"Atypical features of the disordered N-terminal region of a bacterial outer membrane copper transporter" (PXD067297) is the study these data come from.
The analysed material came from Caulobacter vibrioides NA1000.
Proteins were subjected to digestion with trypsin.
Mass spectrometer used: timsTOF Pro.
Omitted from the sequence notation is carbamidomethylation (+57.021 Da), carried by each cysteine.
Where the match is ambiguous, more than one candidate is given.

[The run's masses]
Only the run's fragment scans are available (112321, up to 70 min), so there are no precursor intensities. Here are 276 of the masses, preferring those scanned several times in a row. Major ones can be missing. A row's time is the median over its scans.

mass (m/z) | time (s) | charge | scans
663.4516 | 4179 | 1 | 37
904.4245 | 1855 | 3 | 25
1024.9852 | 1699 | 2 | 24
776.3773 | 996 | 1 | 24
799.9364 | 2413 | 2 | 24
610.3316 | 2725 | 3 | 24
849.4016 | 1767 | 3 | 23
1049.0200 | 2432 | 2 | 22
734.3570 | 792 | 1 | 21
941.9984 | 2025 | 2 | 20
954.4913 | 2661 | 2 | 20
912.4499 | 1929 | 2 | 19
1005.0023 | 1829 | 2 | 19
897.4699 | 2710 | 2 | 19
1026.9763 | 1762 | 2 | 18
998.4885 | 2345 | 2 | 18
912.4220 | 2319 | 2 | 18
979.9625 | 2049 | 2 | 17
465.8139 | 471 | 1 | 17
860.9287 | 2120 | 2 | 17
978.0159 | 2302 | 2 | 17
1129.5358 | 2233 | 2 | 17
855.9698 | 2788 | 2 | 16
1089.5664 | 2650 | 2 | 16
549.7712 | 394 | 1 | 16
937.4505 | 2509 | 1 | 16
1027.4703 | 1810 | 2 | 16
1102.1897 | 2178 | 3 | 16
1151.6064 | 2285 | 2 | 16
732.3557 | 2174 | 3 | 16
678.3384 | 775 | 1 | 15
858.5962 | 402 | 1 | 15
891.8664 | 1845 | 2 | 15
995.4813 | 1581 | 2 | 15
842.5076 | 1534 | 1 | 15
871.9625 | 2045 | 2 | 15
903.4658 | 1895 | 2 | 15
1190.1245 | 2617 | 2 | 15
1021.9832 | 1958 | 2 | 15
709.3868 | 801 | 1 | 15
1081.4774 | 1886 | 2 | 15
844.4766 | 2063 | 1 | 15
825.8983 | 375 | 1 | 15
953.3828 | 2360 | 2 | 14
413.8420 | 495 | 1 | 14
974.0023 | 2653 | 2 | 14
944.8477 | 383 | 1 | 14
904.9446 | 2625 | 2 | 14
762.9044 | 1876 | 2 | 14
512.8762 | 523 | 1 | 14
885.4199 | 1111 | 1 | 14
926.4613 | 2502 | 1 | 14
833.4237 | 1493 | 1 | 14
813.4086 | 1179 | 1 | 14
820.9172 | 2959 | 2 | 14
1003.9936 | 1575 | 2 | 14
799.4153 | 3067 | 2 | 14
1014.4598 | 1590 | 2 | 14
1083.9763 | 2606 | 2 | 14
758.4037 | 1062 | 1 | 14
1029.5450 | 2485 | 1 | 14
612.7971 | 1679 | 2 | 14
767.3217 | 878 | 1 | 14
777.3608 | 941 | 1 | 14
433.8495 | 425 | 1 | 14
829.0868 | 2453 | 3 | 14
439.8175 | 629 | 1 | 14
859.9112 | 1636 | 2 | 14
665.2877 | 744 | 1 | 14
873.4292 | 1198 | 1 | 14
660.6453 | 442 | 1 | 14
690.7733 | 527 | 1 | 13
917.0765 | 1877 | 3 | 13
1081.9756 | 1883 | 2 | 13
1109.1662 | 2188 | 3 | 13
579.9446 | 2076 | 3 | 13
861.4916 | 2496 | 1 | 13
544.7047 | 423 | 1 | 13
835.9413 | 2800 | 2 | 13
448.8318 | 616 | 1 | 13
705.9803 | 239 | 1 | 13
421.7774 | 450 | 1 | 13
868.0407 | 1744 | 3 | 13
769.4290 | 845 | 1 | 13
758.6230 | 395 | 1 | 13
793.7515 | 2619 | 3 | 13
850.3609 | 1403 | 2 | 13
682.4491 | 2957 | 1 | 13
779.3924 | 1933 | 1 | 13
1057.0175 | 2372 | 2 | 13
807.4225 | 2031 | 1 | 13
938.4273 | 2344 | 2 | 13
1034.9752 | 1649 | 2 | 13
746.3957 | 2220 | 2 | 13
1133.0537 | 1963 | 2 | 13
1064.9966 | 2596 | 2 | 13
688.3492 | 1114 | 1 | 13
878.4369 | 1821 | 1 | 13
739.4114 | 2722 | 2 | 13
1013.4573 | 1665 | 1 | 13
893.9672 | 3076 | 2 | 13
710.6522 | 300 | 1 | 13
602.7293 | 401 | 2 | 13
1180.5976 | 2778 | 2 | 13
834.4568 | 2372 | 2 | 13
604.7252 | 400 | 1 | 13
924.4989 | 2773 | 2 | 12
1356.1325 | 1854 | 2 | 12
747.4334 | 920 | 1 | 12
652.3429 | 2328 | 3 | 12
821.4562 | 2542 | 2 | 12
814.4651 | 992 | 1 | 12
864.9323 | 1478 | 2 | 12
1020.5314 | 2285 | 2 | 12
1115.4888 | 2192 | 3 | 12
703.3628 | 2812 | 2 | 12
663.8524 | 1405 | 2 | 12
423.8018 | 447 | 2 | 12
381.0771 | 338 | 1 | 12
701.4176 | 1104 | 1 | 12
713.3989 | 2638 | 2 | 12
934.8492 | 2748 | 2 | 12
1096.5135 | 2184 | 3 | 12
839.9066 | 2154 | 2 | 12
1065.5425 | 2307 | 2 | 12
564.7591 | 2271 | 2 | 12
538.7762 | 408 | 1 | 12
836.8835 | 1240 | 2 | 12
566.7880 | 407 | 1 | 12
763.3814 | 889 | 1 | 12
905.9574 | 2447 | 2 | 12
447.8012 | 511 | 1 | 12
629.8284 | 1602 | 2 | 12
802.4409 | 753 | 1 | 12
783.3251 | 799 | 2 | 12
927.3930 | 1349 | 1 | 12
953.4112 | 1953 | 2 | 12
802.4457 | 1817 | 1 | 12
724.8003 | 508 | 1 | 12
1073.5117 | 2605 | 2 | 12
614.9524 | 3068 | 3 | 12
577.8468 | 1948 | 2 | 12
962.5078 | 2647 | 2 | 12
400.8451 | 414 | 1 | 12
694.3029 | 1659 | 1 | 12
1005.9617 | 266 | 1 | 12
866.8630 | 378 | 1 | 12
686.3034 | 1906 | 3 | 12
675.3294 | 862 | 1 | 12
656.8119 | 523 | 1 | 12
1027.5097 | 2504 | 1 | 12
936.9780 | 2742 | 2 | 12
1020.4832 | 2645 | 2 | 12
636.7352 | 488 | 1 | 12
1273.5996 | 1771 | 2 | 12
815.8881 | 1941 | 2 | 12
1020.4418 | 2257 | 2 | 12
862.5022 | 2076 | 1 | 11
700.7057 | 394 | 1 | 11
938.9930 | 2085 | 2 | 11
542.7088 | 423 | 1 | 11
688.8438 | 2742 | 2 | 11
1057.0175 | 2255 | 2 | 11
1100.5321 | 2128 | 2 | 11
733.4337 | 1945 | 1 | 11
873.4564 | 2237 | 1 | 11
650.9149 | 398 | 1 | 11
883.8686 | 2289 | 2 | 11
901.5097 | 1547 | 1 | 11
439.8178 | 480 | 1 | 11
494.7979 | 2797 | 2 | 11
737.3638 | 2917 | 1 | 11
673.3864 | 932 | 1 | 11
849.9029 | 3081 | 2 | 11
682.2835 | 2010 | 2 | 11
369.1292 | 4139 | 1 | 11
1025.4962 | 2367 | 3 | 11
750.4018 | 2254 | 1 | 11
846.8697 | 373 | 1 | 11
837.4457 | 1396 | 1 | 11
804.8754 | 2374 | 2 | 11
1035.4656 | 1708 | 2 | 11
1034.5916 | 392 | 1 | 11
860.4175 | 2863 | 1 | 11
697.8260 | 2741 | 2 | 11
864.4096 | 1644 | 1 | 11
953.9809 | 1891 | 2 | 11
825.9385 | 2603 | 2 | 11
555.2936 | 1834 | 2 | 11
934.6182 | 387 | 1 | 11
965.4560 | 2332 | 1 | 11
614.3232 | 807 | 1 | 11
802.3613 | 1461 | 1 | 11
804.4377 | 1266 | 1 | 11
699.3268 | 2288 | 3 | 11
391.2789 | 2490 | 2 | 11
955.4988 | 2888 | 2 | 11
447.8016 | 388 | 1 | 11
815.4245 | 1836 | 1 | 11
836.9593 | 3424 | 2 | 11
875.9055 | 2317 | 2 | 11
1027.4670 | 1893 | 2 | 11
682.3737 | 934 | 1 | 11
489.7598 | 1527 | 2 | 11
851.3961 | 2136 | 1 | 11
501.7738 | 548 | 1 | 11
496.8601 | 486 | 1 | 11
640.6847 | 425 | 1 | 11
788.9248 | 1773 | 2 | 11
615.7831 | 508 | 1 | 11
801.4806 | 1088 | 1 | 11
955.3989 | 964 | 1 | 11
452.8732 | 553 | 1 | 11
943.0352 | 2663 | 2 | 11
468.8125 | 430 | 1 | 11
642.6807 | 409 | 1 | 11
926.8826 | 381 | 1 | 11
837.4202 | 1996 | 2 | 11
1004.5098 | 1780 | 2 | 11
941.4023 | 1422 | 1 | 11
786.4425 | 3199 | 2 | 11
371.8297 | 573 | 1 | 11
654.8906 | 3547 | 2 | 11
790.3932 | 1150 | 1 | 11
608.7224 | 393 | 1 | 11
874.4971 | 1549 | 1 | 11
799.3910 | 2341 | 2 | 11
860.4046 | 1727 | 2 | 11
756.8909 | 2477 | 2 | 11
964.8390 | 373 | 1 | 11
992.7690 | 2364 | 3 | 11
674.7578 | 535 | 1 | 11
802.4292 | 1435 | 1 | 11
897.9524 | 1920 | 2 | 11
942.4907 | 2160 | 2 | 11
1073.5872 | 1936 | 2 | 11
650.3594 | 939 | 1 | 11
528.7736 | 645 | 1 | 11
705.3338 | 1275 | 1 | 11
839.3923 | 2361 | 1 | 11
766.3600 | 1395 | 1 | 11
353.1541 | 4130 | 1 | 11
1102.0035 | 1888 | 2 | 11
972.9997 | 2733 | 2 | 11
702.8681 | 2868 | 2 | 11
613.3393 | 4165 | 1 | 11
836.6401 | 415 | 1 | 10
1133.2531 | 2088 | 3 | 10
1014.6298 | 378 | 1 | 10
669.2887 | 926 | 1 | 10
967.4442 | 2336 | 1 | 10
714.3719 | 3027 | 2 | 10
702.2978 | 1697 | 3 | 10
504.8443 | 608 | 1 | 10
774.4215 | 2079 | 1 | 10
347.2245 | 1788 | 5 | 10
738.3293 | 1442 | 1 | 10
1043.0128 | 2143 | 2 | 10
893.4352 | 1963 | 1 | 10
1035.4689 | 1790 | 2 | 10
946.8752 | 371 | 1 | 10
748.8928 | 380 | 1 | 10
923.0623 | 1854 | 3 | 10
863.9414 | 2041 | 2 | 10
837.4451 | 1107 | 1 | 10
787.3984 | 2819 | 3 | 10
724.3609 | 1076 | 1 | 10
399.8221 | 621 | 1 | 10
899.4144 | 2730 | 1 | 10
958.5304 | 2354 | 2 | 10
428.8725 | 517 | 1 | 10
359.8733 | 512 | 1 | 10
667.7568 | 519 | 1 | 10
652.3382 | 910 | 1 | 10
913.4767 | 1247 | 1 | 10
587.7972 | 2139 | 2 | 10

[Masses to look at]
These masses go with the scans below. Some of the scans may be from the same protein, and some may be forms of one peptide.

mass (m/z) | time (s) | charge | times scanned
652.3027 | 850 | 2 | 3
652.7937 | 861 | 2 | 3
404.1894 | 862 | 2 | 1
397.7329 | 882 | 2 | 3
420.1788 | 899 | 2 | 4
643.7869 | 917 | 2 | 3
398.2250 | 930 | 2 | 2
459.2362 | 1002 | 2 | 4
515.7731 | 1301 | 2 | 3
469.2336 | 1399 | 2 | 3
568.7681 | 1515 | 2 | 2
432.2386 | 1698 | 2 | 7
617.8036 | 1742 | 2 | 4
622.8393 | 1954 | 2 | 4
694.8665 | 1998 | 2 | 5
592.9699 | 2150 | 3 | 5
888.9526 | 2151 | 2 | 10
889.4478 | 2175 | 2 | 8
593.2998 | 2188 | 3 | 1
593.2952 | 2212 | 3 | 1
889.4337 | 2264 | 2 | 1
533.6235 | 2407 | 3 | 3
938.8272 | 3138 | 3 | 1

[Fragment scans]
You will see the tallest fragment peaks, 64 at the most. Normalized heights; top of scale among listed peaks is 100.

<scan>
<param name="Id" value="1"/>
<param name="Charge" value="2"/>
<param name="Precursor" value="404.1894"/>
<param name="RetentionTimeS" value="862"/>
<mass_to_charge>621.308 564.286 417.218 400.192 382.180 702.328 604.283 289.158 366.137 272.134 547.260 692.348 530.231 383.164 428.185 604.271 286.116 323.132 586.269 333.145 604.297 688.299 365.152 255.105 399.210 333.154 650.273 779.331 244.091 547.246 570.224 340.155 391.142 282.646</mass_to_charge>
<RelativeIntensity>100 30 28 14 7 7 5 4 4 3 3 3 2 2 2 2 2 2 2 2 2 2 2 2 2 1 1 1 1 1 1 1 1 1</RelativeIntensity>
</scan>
Assignment: DAGFQNR
Posterior probability: 99%
Peak identities: 289.158 y2, 417.218 y3, 564.286 y4, 282.646 y4 2+, 621.308 y5, 692.348 y6, 244.091 b3, 272.134 y2-NH3, 399.210 y3-H2O, 400.192 y3-NH3, 547.260 y4-NH3, 604.283 y5-NH3, 333.154 int. GFQ

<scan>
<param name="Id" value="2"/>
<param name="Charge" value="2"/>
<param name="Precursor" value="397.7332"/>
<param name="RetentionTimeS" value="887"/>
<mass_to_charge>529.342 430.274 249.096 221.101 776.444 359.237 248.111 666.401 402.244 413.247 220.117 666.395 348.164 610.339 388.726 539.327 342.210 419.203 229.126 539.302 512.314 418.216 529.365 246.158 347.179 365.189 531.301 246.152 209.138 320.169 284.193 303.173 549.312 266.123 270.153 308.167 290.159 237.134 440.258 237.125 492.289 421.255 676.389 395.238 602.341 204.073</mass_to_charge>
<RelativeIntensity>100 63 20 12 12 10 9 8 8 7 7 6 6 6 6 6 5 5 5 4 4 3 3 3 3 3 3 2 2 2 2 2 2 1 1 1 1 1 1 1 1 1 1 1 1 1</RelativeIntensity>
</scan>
Assignment: QHVALAR
Posterior probability: 99%
Peak identities: 246.158 y2, 359.237 y3, 430.274 y4, 529.342 y5, 666.401 y6, 266.123 b2, 365.189 b3, 549.312 b5, 229.126 y2-NH3, 342.210 y3-NH3, 413.247 y4-NH3, 512.314 y5-NH3, 248.111 b2-H2O, 249.096 b2-NH3, 347.179 b3-H2O, 348.164 b3-NH3, 418.216 b4-H2O, 419.203 b4-NH3, 531.301 b5-H2O, 602.341 b6-H2O, 388.726 precursor-H2O 2+, 209.138 int. HV-CO, 237.134 int. HV, 284.193 int. VAL, 421.255 int. HVAL

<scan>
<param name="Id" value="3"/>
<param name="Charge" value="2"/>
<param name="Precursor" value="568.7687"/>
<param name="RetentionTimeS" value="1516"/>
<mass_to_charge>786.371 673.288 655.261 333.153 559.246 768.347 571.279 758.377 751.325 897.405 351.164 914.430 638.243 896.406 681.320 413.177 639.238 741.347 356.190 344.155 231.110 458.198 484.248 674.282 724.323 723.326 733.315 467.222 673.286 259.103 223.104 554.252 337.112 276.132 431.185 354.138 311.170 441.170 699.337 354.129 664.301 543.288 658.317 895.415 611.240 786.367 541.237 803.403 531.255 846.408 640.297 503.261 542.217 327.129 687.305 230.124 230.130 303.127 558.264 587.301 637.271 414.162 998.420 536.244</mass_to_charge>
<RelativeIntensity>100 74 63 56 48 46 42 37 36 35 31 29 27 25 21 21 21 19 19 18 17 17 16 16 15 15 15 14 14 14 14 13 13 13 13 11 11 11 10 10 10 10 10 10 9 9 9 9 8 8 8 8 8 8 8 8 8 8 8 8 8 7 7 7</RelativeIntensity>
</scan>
Assignment: SQSQQNIQFG
Posterior probability: 99%
Peak identities: 223.104 y2, 351.164 y3, 303.127 b3, 431.185 b4, 559.246 b5, 673.288 b6, 786.371 b7, 914.430 b8, 333.153 y3-H2O, 413.177 b4-H2O, 414.162 b4-NH3, 541.237 b5-H2O, 542.217 b5-NH3, 768.347 b7-H2O, 896.406 b8-H2O, 897.405 b8-NH3, 758.377 a7, 344.155 int. QSQ, 356.190 int. QNI, 458.198 int. SQQN, 484.248 int. QQNI, 503.261 int. NIQF

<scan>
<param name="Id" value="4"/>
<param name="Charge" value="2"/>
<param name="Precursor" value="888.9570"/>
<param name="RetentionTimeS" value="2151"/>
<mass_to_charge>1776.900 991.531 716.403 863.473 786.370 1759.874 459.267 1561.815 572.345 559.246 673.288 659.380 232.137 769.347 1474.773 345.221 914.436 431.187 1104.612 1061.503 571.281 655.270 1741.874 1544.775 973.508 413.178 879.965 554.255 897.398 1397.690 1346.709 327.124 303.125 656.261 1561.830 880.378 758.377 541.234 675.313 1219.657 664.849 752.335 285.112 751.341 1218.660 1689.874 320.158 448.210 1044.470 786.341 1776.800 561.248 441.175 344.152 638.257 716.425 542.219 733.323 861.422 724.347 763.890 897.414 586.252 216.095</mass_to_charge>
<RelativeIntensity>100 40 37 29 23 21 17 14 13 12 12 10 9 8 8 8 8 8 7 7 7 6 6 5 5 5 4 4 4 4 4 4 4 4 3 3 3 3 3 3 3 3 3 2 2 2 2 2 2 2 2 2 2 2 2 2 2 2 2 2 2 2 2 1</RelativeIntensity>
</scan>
Compared with scan 3, this peptide measures about 640.38 Da heavier. Recurring here: scan 3's b3, b4, b5, b6, b7 and b8. Shifted by that mass: that scan's y2 to 863.473 (y8 here), y3 to 991.531 (y9 here).
Assignment: SQSQQNIQFGSLNIGR
Posterior probability: 99%
Peak identities: 232.137 y2, 345.221 y3, 459.267 y4, 572.345 y5, 659.380 y6, 716.403 y7, 863.473 y8, 991.531 y9, 1104.612 y10, 1218.660 y11, 1346.709 y12, 1474.773 y13, 1561.815 y14, 1689.874 y15, 216.095 b2, 303.125 b3, 431.187 b4, 559.246 b5, 673.288 b6, 786.370 b7, 914.436 b8, 1061.503 b9, 973.508 y9-H2O, 664.849 y12-H2O 2+, 1544.775 y14-NH3, 413.178 b4-H2O, 541.234 b5-H2O, 542.219 b5-NH3, 655.270 b6-H2O, 656.261 b6-NH3, 769.347 b7-NH3, 897.414 b8-NH3, 1044.470 b9-NH3, 758.377 a7, 1776.900 precursor, 1219.657 y11 13C

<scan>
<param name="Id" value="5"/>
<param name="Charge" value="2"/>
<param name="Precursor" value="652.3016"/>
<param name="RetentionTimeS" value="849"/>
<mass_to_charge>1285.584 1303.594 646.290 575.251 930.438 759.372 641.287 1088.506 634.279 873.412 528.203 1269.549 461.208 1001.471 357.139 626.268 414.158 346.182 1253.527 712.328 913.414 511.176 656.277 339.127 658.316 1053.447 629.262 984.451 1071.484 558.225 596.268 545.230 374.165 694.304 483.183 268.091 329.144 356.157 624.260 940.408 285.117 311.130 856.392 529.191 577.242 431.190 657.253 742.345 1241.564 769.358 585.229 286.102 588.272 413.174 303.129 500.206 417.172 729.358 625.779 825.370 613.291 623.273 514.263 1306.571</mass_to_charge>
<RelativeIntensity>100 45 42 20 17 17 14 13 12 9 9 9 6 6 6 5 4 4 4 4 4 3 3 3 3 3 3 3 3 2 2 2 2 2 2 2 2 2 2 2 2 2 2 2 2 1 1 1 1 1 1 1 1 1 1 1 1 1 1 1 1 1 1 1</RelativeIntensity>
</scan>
Assignment: QSSAGNLANDNGR
Posterior probability: 99%
Peak identities: 346.182 y3, 461.208 y4, 575.251 y5, 646.290 y6, 759.372 y7, 873.412 y8, 930.438 y9, 1001.471 y10, 1088.506 y11, 588.272 y12 2+, 303.129 b3, 374.165 b4, 431.190 b5, 545.230 b6, 658.316 b7, 729.358 b8, 558.225 y5-NH3, 629.262 y6-NH3, 742.345 y7-NH3, 856.392 y8-NH3, 913.414 y9-NH3, 984.451 y10-NH3, 1071.484 y11-NH3, 285.117 b3-H2O, 286.102 b3-NH3, 356.157 b4-H2O, 357.139 b4-NH3, 413.174 b5-H2O, 414.158 b5-NH3, 528.203 b6-NH3, 641.287 b7-NH3, 712.328 b8-NH3, 940.408 b10-H2O, 1303.594 precursor

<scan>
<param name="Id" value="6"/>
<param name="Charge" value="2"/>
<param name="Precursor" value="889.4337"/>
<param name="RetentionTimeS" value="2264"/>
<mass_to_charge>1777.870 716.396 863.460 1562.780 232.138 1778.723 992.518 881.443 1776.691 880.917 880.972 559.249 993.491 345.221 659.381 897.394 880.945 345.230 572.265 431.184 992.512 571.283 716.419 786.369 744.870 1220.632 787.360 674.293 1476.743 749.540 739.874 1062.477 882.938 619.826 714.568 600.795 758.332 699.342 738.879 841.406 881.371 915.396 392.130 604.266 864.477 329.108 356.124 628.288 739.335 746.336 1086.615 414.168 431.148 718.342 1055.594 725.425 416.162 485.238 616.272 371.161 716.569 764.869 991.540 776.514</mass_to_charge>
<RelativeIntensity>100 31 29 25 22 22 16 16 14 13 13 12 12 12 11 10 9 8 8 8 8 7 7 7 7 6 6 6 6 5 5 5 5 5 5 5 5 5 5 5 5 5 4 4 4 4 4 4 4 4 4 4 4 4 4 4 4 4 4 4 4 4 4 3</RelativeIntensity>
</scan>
Against scan 4, the neutral mass is about 0.95 Da heavier. Recurring here: scan 4's b4, b5, b7, y2, y3, y6, y7 and y8. Shifted by that mass: scan 4's b8 to 915.396, b9 to 1062.477, y14 to 1562.780.
Assignment: SQSQQNIQ[+0.9840]FGSLNIGR
Posterior probability: 90%
Peak identities: 232.138 y2, 345.221 y3, 659.381 y6, 716.396 y7, 863.460 y8, 992.518 y9, 1562.780 y14, 431.184 b4, 559.249 b5, 786.369 b7, 915.396 b8, 1062.477 b9, 897.394 b8-H2O, 880.917 precursor-NH3 2+, 1777.870 precursor, 371.161 int. QQN

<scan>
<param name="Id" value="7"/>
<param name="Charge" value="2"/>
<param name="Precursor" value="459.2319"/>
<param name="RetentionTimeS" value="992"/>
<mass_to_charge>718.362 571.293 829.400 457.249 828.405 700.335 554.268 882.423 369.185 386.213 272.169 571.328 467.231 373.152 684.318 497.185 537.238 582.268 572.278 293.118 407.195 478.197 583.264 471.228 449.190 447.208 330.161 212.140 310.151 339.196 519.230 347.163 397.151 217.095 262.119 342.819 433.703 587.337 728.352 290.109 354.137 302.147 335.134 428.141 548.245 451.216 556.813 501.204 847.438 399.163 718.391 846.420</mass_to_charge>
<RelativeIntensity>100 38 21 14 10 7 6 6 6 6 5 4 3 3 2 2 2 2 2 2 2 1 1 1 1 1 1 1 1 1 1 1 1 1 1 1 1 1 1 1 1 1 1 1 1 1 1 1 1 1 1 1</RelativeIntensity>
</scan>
Assignment: AQFNANPR
Posterior probability: 99%
Peak identities: 272.169 y2, 386.213 y3, 457.249 y4, 571.293 y5, 718.362 y6, 846.420 y7, 369.185 y3-NH3, 554.268 y5-NH3, 829.400 y7-NH3, 262.119 int. FN

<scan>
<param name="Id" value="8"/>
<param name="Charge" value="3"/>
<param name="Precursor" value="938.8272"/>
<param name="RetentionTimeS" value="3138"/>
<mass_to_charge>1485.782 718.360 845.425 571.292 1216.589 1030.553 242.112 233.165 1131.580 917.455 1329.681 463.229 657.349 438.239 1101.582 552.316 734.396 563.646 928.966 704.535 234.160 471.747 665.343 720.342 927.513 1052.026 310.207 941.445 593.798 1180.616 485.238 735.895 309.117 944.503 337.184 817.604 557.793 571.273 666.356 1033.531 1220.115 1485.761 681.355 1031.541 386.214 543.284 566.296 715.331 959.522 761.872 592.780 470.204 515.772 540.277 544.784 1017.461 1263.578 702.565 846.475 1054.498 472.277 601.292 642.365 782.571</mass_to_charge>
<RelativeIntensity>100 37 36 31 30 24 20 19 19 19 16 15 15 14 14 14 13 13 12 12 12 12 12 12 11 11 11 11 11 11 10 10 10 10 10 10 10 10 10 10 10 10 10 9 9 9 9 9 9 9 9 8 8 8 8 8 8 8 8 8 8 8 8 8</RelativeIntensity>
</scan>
Compared with scan 7, this peptide measures about 1897.01 Da heavier. Shared peaks include that scan's y3, y5 and y6.
Assignment: FIVNGSNINQEIPGSLTLAQFNANPR
Posterior probability: 90%
Peak identities: 386.214 y3, 571.292 y5, 718.360 y6, 917.455 y8, 515.772 y9 2+, 1131.580 y10, 566.296 y10 2+, 666.356 y12 2+, 1485.782 y14, 1216.589 b11, 1329.681 b12, 657.349 y12-H2O 2+, 1033.531 y19-NH3 2+, 601.292 b6-NH3, 715.331 b7-NH3, 233.165 a2, 242.112 int. PGS

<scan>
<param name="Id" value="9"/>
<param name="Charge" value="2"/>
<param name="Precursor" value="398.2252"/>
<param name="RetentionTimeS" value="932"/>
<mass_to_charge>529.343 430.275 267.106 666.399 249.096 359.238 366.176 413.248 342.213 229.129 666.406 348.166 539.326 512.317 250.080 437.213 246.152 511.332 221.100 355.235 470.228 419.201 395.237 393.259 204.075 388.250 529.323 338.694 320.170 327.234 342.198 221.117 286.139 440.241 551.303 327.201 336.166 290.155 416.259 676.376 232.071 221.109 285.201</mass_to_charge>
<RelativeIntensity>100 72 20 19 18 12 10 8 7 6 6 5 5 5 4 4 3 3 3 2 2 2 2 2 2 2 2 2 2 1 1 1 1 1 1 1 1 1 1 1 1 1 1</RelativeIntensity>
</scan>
Against scan 2, this peptide measures about 0.98 Da heavier. The peaks in common include that scan's y2, y3, y4, y5 and y6. Shifted by that mass: that scan's b2 to 267.106, b3 to 366.176.
Assignment: Q[+0.9840]HVALAR
Posterior probability: 99%
Peak identities: 246.152 y2, 359.238 y3, 430.275 y4, 529.343 y5, 666.406 y6, 267.106 b2, 366.176 b3, 437.213 b4, 229.129 y2-NH3, 342.213 y3-NH3, 413.248 y4-NH3, 512.317 y5-NH3, 249.096 b2-H2O, 250.080 b2-NH3, 348.166 b3-H2O, 419.201 b4-H2O, 355.235 int. VALA

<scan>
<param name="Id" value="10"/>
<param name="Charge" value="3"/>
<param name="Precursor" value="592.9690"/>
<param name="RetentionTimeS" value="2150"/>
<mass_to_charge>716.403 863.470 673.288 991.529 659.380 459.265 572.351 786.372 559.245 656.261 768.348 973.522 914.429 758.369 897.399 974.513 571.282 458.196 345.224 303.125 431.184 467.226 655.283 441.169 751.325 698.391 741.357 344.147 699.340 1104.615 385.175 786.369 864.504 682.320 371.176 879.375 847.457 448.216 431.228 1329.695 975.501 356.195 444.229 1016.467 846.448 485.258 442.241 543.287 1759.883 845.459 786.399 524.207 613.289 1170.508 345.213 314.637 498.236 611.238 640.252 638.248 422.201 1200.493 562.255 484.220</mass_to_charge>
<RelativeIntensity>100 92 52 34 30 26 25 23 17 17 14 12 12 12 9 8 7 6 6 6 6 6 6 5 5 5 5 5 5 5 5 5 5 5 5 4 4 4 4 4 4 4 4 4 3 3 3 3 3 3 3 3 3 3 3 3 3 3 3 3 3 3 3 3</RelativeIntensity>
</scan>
The same neutral mass as scan 4, in a different charge state and at about the same time. Recurring here: that scan's y3, y4, y5, y6, y7, y8, y9 and y10.
Assignment: SQSQQNIQFGSLNIGR
Posterior probability: 99%
Peak identities: 345.224 y3, 459.265 y4, 572.351 y5, 659.380 y6, 716.403 y7, 863.470 y8, 991.529 y9, 1104.615 y10, 303.125 b3, 431.184 b4, 559.245 b5, 673.288 b6, 786.372 b7, 914.429 b8, 442.241 y4-NH3, 698.391 y7-H2O, 845.459 y8-H2O, 846.448 y8-NH3, 973.522 y9-H2O, 1329.695 y12-NH3, 655.283 b6-H2O, 656.261 b6-NH3, 897.399 b8-NH3, 356.195 int. QNI, 458.196 int. SQQN

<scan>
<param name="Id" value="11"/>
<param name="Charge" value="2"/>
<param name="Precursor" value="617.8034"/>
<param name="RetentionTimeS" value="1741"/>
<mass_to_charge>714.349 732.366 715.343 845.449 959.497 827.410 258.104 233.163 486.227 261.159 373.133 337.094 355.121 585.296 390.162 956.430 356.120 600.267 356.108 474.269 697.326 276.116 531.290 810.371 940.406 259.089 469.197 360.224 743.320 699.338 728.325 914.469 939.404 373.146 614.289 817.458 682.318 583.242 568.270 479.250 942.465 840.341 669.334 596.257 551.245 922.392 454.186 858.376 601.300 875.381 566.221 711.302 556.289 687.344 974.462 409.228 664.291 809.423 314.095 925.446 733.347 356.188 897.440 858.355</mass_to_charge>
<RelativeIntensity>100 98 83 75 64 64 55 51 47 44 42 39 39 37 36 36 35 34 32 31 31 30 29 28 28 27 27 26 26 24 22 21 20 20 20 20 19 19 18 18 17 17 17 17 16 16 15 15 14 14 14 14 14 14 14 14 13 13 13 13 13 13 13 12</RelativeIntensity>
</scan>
Assignment: FIVNGSNINQE
Posterior probability: 99%
Peak identities: 276.116 y2, 390.162 y3, 875.381 y8, 974.462 y9, 261.159 b2, 360.224 b3, 474.269 b4, 531.290 b5, 732.366 b7, 845.449 b8, 959.497 b9, 258.104 y2-H2O, 259.089 y2-NH3, 373.133 y3-NH3, 600.267 y5-NH3, 743.320 y7-H2O, 858.355 y8-NH3, 956.430 y9-H2O, 601.300 b6-NH3, 714.349 b7-H2O, 715.343 b7-NH3, 942.465 b9-NH3, 233.163 a2, 817.458 a8, 373.146 int. NGSN

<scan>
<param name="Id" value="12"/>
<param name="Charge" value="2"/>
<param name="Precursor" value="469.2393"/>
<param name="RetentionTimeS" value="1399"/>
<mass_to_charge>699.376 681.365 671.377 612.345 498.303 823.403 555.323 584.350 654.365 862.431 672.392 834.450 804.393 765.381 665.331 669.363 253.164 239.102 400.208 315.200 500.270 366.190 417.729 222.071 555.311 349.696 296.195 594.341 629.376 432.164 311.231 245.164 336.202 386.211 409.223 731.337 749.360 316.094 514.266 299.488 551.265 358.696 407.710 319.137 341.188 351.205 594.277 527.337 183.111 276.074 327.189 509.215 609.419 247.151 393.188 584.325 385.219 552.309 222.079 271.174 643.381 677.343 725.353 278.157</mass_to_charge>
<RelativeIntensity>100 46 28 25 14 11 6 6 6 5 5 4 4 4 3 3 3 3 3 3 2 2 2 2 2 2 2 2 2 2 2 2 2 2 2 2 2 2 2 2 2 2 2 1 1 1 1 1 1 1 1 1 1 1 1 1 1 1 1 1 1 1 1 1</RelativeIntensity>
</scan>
Assignment: IRLDGGSYG
Posterior probability: 50%
Not ruled out: IRIDGGSYG, probability 50%
Leucine and isoleucine cannot be told apart here.
Peak identities (first sequence): 239.102 y2, 498.303 b4, 555.323 b5, 612.345 b6, 699.376 b7, 862.431 b8, 253.164 b2-NH3, 681.365 b7-H2O, 341.188 b7-H2O 2+, 584.350 a6, 671.377 a7, 834.450 a8, 385.219 int. RLD

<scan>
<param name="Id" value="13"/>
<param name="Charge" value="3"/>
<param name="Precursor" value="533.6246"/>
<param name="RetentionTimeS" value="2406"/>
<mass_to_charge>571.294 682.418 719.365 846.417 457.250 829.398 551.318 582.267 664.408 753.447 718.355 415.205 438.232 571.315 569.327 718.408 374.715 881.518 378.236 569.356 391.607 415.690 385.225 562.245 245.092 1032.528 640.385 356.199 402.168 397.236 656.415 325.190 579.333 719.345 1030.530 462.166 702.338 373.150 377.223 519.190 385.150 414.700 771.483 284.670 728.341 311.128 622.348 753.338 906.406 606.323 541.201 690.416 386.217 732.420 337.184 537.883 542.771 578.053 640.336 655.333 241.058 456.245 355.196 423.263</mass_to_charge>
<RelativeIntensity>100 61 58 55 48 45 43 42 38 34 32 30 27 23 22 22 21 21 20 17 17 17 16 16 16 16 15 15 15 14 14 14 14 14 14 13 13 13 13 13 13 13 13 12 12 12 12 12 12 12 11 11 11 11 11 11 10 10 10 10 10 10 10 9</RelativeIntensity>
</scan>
Compared with scan 7, the neutral mass is about 681.40 Da heavier. Shared peaks include scan 7's y3, y4, y5, y6 and y7.
Assignment: IPGSLTLAQFNANPR
Posterior probability: 98%
Peak identities: 386.217 y3, 457.250 y4, 571.294 y5, 718.355 y6, 846.417 y7, 1030.530 y9, 355.196 b4, 569.327 b6, 682.418 b7, 753.447 b8, 881.518 b9, 829.398 y7-NH3, 415.205 y7-NH3 2+, 337.184 b4-H2O, 551.318 b6-H2O, 664.408 b7-H2O, 456.245 int. PGSLT

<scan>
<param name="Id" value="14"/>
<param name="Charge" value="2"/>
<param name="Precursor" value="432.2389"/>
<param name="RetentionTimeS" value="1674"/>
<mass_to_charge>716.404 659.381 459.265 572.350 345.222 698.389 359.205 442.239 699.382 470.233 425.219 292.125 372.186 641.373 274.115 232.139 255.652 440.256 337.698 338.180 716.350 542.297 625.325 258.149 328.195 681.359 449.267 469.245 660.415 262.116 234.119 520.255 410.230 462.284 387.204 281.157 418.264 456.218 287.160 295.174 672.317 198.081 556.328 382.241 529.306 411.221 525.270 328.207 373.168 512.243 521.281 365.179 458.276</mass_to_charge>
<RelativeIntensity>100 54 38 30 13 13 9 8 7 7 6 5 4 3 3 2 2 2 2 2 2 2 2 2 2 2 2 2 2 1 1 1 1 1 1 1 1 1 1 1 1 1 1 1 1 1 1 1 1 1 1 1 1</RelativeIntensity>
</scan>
Relative to scan 10, the neutral mass is about 913.42 Da lighter. The peaks in common include that scan's y3, y4, y5, y6 and y7.
Assignment: FGSLNIGR
Posterior probability: 99%
Peak identities: 232.139 y2, 345.222 y3, 459.265 y4, 572.350 y5, 659.381 y6, 716.404 y7, 292.125 b3, 328.195 y3-NH3, 442.239 y4-NH3, 641.373 y6-H2O, 698.389 y7-H2O, 699.382 y7-NH3, 274.115 b3-H2O, 387.204 b4-H2O, 372.186 int. GSLN

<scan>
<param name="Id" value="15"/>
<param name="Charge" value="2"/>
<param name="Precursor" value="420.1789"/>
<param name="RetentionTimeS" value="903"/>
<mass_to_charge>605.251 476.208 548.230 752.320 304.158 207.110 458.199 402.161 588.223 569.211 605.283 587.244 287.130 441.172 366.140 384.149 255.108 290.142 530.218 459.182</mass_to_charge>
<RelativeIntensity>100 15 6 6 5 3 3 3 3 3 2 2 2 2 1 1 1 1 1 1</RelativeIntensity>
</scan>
Assignment: SFGEDRE
Posterior probability: 99%
Peak identities: 304.158 y2, 548.230 y4, 605.251 y5, 752.320 y6, 287.130 y2-NH3, 402.161 y3-NH3, 530.218 y4-H2O, 587.244 y5-H2O, 588.223 y5-NH3, 207.110 a2, 458.199 int. GEDR

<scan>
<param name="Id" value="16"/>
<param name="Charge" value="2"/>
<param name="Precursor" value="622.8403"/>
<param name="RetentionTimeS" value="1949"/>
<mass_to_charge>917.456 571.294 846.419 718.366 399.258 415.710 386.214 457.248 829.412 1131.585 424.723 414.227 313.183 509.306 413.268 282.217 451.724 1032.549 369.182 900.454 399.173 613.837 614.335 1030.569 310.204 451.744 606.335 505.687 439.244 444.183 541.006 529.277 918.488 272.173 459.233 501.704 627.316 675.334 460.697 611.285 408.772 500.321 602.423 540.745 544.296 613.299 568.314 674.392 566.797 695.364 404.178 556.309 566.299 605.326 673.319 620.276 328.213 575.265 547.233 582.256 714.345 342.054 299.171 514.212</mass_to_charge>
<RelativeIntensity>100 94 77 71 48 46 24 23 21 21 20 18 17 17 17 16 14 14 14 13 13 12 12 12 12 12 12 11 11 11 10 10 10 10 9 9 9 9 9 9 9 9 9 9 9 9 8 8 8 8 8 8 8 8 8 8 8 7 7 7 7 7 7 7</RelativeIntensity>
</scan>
Against scan 7, this peptide measures about 327.22 Da heavier. Shared peaks include scan 7's y2, y3, y4, y5, y6 and y7.
Assignment: LTLAQFNANPR
Posterior probability: 99%
Peak identities: 272.173 y2, 386.214 y3, 457.248 y4, 571.294 y5, 718.366 y6, 846.419 y7, 917.456 y8, 459.233 y8 2+, 1131.585 y10, 566.299 y10 2+, 399.258 b4, 674.392 b6, 369.182 y3-NH3, 509.306 b5-H2O, 613.837 precursor-H2O 2+, 614.335 precursor-NH3 2+, 566.797 y10 2+ 13C

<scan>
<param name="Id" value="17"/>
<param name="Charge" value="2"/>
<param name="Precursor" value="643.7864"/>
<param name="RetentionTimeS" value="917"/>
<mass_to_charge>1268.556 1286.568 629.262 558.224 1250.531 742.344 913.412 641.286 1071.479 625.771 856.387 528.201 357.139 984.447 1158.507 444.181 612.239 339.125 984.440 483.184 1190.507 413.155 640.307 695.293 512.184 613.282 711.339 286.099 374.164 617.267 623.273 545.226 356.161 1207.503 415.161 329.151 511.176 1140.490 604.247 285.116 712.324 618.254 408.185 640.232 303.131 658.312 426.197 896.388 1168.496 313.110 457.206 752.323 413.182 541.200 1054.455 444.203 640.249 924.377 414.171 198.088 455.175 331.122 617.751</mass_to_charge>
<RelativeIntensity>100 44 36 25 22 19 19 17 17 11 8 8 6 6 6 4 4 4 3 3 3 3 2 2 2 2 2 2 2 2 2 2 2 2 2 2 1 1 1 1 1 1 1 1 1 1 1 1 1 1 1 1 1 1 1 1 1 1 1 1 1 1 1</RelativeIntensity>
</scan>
Relative to scan 5, this peptide measures about 17.03 Da lighter. The peaks in common include that scan's b3, b4, b6 and b7. Shifted by that mass: that scan's y3 to 329.151, y4 to 444.181, y5 to 558.224, y6 to 629.262, y7 to 742.344.
Assignment: QSSAGNLANDN[-17.0265]GR
Posterior probability: 65%
Not ruled out: QSSAGNLAN[-17.0265]DNGR, probability 5%
Too few site-determining ions to place the modification firmly.
Peak identities (first sequence): 329.151 y3, 444.181 y4, 558.224 y5, 629.262 y6, 742.344 y7, 856.387 y8, 913.412 y9, 457.206 y9 2+, 984.447 y10, 1071.479 y11, 1158.507 y12, 303.131 b3, 374.164 b4, 545.226 b6, 658.312 b7, 541.200 y5-NH3, 612.239 y6-NH3, 896.388 y9-NH3, 1054.455 y11-NH3, 1140.490 y12-H2O, 198.088 b2-H2O, 285.116 b3-H2O, 286.099 b3-NH3, 356.161 b4-H2O, 357.139 b4-NH3, 413.182 b5-H2O, 528.201 b6-NH3, 640.307 b7-H2O, 641.286 b7-NH3, 711.339 b8-H2O, 712.324 b8-NH3, 1286.568 precursor

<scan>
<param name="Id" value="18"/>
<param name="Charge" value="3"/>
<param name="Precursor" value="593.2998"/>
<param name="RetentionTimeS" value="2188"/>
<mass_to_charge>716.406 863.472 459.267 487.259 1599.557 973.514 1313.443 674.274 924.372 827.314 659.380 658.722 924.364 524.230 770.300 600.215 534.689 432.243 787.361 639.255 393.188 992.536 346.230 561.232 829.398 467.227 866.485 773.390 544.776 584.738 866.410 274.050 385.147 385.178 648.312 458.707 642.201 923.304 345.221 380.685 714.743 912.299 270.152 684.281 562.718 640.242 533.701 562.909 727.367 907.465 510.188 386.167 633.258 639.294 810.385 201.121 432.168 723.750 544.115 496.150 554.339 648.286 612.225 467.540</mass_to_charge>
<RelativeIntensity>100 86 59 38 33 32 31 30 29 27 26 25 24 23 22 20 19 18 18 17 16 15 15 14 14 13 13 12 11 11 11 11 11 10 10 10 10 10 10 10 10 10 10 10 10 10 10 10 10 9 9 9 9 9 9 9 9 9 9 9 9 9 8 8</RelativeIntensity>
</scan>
The same neutral mass as scan 6, at another charge. A modification may sit on another residue here, which would move the fragments between the two sites. The peaks in common include scan 6's y3, y6, y7 and y8.
Assignment: SQ[+0.9840]SQQNIQFGSLNIGR
Posterior probability: 50%
Not ruled out: SQSQ[+0.9840]QNIQFGSLNIGR, probability 35%; SQSQQ[+0.9840]NIQFGSLNIGR, probability 5%; SQSQQN[+0.9840]IQFGSLNIGR, probability 5%
Too few site-determining ions to place the modification firmly.
Peak identities (first sequence): 345.221 y3, 459.267 y4, 659.380 y6, 716.406 y7, 863.472 y8, 432.243 y8 2+, 432.168 b4, 674.274 b6, 787.361 b7, 973.514 y9-H2O, 487.259 y9-H2O 2+

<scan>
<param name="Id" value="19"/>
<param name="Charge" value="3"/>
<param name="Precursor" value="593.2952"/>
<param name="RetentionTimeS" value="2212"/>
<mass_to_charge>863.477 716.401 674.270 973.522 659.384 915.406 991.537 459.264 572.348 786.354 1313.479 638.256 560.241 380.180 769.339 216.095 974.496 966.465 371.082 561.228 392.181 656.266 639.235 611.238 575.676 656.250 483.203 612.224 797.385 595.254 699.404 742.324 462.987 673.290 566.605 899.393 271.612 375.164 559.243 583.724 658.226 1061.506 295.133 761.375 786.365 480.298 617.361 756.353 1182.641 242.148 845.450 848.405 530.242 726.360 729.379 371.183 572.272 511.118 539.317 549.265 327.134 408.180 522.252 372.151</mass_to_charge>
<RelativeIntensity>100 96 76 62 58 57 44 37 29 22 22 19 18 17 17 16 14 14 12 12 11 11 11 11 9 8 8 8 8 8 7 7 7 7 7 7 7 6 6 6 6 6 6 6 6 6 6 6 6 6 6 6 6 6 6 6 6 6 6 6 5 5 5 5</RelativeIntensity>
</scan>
The same neutral mass as scan 6, in a different charge state. A modification may sit on another residue here, which would move the fragments between the two sites. Shared peaks include that scan's b5, b8, y6, y7 and y8.
Assignment: SQSQQN[+0.9840]IQFGSLNIGR
Posterior probability: 70%
Not ruled out: SQSQQNIQFGSLNIGR as its M+1 isotope, probability 15%; SQSQ[+0.9840]QNIQFGSLNIGR, probability 5%
Peak identities (first sequence): 459.264 y4, 572.348 y5, 659.384 y6, 716.401 y7, 863.477 y8, 991.537 y9, 216.095 b2, 559.243 b5, 674.270 b6, 915.406 b8, 845.450 y8-H2O, 973.522 y9-H2O, 974.496 y9-NH3, 729.379 y13-H2O 2+, 656.266 b6-H2O, 769.339 b7-H2O, 242.148 int. IQ, 372.151 int. QQN[+0.9840]

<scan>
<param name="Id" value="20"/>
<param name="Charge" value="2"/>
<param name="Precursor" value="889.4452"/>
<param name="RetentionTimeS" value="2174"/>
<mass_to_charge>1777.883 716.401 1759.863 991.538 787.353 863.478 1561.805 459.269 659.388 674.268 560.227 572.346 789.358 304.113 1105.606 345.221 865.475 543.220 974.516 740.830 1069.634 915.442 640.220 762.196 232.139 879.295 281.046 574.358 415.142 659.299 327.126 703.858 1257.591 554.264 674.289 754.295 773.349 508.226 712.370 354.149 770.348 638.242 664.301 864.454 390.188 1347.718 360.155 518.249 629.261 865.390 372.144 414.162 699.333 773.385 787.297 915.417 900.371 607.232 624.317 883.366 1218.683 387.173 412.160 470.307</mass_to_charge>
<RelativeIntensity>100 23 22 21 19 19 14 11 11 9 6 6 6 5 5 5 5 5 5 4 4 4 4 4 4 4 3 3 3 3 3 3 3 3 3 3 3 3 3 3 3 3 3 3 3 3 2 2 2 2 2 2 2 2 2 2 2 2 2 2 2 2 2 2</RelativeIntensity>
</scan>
Same precursor as scan 6. A modification may sit on another residue here, which would move the fragments between the two sites. The peaks in common include scan 6's b8, y2, y3, y6, y7 and y8.
Assignment: SQ[+0.9840]SQQNIQFGSLNIGR
Posterior probability: 98%
Peak identities: 232.139 y2, 345.221 y3, 459.269 y4, 572.346 y5, 659.388 y6, 716.401 y7, 863.478 y8, 991.538 y9, 1218.683 y11, 1561.805 y14, 304.113 b3, 560.227 b5, 674.268 b6, 787.353 b7, 915.417 b8, 974.516 y9-NH3, 414.162 b4-H2O, 415.142 b4-NH3, 1777.883 precursor

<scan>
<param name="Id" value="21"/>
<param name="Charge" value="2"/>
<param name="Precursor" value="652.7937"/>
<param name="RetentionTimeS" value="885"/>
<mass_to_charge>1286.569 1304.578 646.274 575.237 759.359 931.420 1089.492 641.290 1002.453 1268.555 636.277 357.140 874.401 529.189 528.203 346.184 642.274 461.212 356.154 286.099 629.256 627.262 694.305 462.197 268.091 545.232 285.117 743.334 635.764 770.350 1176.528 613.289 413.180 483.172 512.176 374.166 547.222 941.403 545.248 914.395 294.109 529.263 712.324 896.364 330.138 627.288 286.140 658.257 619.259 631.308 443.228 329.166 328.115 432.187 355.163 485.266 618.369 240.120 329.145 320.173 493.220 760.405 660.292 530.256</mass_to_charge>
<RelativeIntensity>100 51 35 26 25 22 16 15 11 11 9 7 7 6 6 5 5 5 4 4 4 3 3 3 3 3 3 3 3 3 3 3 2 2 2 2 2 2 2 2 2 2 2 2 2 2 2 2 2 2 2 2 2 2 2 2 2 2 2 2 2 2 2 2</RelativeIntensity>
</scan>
Against scan 5, the neutral mass is about 0.98 Da heavier. The peaks in common include scan 5's b4, y3 and y4. Shifted by that mass: scan 5's y8 to 874.401, y9 to 931.420, y10 to 1002.453, y11 to 1089.492.
Assignment: QSSAGN[+0.9840]LANDNGR
Posterior probability: 80%
Not ruled out: QSSAGNLAN[+0.9840]DNGR, probability 15%
Too few site-determining ions to place the modification firmly.
Peak identities (first sequence): 346.184 y3, 461.212 y4, 874.401 y8, 931.420 y9, 1002.453 y10, 1089.492 y11, 545.248 y11 2+, 1176.528 y12, 374.166 b4, 629.256 y6-NH3, 914.395 y9-NH3, 493.220 y10-NH3 2+, 285.117 b3-H2O, 286.099 b3-NH3, 356.154 b4-H2O, 357.140 b4-NH3, 413.180 b5-H2O, 528.203 b6-H2O, 529.189 b6-NH3, 641.290 b7-H2O, 642.274 b7-NH3, 712.324 b8-H2O, 941.403 b10-H2O, 1304.578 precursor, 286.140 int. GN[+0.9840]L

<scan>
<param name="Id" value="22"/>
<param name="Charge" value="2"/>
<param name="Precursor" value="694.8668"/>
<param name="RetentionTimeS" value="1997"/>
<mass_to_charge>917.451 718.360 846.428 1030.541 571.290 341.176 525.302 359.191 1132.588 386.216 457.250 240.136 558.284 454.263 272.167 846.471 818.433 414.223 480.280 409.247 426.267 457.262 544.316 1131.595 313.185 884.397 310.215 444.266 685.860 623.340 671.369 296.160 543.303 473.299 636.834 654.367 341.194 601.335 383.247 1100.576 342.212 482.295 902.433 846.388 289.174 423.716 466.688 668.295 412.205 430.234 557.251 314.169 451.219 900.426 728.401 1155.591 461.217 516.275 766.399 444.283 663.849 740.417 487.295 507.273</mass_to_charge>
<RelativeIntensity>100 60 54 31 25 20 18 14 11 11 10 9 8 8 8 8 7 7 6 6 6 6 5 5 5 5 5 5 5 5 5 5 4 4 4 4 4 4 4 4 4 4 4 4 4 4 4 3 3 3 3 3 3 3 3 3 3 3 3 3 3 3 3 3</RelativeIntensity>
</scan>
Against scan 16, the neutral mass is about 144.05 Da heavier. Shared peaks include scan 16's y2, y3, y4, y5, y6, y7, y8 and y10. Moved by the same mass: that scan's b6 to 818.433 (b8 here).
Assignment: GSLTLAQFNANPR
Posterior probability: 99%
Peak identities: 272.167 y2, 386.216 y3, 457.250 y4, 571.290 y5, 718.360 y6, 846.428 y7, 423.716 y7 2+, 917.451 y8, 1030.541 y9, 1131.595 y10, 359.191 b4, 671.369 b7, 818.433 b8, 900.426 y8-NH3, 240.136 b3-H2O, 341.176 b4-H2O, 454.263 b5-H2O, 525.302 b6-H2O, 685.860 precursor-H2O 2+, 313.185 int. LAQ

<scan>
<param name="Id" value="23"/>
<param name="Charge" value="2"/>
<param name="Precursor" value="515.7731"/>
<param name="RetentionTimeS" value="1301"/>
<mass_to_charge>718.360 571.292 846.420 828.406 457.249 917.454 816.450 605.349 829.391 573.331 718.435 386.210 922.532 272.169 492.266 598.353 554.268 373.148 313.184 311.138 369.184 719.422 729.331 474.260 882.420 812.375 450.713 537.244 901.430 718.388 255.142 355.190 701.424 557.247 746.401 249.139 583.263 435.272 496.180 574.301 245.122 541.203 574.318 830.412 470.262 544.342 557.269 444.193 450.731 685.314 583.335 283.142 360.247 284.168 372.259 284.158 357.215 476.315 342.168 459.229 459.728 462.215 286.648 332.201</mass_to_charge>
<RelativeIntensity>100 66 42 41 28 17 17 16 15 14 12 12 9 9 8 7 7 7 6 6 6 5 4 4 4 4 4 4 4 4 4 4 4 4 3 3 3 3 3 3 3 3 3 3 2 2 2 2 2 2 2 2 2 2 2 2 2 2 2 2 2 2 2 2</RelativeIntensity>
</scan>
Compared with scan 7, the neutral mass is about 113.08 Da heavier. Recurring here: that scan's y2, y3, y4, y5, y6 and y7.
Assignment: LAQFNANPR
Posterior probability: 99%
Peak identities: 272.169 y2, 386.210 y3, 457.249 y4, 571.292 y5, 718.360 y6, 846.420 y7, 917.454 y8, 459.229 y8 2+, 313.184 b3, 574.301 b5, 255.142 y2-NH3, 369.184 y3-NH3, 554.268 y5-NH3, 829.391 y7-NH3, 450.713 y8-NH3 2+, 557.269 b5-NH3, 459.728 y8 2+ 13C

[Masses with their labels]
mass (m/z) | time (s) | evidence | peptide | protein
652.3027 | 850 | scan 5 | QSSAGNLANDNGR | TonB dependent receptor (A0A0H3CDK2)
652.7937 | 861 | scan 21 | QSSAGN[+0.9840]LANDNGR (site uncertain) | TonB dependent receptor (A0A0H3CDK2)
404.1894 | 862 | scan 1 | DAGFQNR | TonB dependent receptor (A0A0H3CDK2)
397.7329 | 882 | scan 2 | QHVALAR | TonB dependent receptor (A0A0H3CDK2)
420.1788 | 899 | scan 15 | SFGEDRE | TonB dependent receptor (A0A0H3CDK2)
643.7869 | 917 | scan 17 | QSSAGNLANDN[-17.0265]GR (uncertain) | TonB dependent receptor (A0A0H3CDK2), if the peptide is right
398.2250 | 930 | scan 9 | Q[+0.9840]HVALAR | TonB dependent receptor (A0A0H3CDK2)
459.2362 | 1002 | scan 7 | AQFNANPR | TonB dependent receptor (A0A0H3CDK2)
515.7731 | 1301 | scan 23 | LAQFNANPR | TonB dependent receptor (A0A0H3CDK2)
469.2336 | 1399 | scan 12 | IRLDGGSYG (I or L uncertain) | TonB dependent receptor (A0A0H3CDK2)
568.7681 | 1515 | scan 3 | SQSQQNIQFG | TonB dependent receptor (A0A0H3CDK2)
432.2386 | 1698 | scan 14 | FGSLNIGR | TonB dependent receptor (A0A0H3CDK2)
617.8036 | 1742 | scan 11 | FIVNGSNINQE | TonB dependent receptor (A0A0H3CDK2)
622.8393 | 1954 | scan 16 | LTLAQFNANPR | TonB dependent receptor (A0A0H3CDK2)
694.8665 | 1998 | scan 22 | GSLTLAQFNANPR | TonB dependent receptor (A0A0H3CDK2)
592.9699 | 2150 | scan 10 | SQSQQNIQFGSLNIGR | TonB dependent receptor (A0A0H3CDK2)
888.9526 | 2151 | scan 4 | SQSQQNIQFGSLNIGR | TonB dependent receptor (A0A0H3CDK2)
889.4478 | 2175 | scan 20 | SQ[+0.9840]SQQNIQFGSLNIGR | TonB dependent receptor (A0A0H3CDK2)
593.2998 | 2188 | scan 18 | SQ[+0.9840]SQQNIQFGSLNIGR (site uncertain) | TonB dependent receptor (A0A0H3CDK2)
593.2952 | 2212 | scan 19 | SQSQQN[+0.9840]IQFGSLNIGR (modification uncertain) | TonB dependent receptor (A0A0H3CDK2)
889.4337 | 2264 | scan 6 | SQSQQNIQ[+0.9840]FGSLNIGR | TonB dependent receptor (A0A0H3CDK2)
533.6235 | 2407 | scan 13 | IPGSLTLAQFNANPR | TonB dependent receptor (A0A0H3CDK2)
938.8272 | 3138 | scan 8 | FIVNGSNINQEIPGSLTLAQFNANPR | TonB dependent receptor (A0A0H3CDK2)

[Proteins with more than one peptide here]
- Scans 1, 2, 3, 4, 5, 6, 7, 8, 9, 10, 11, 12, 13, 14, 15, 16, 18, 19, 20, 21, 22 and 23: 15 peptides of TonB dependent receptor (CCNA_03615, A0A0H3CDK2). These scans cover residues 178-193, 197-203, 224-246 and 249-287 of its 686 residues. Scan 17 may belong here too.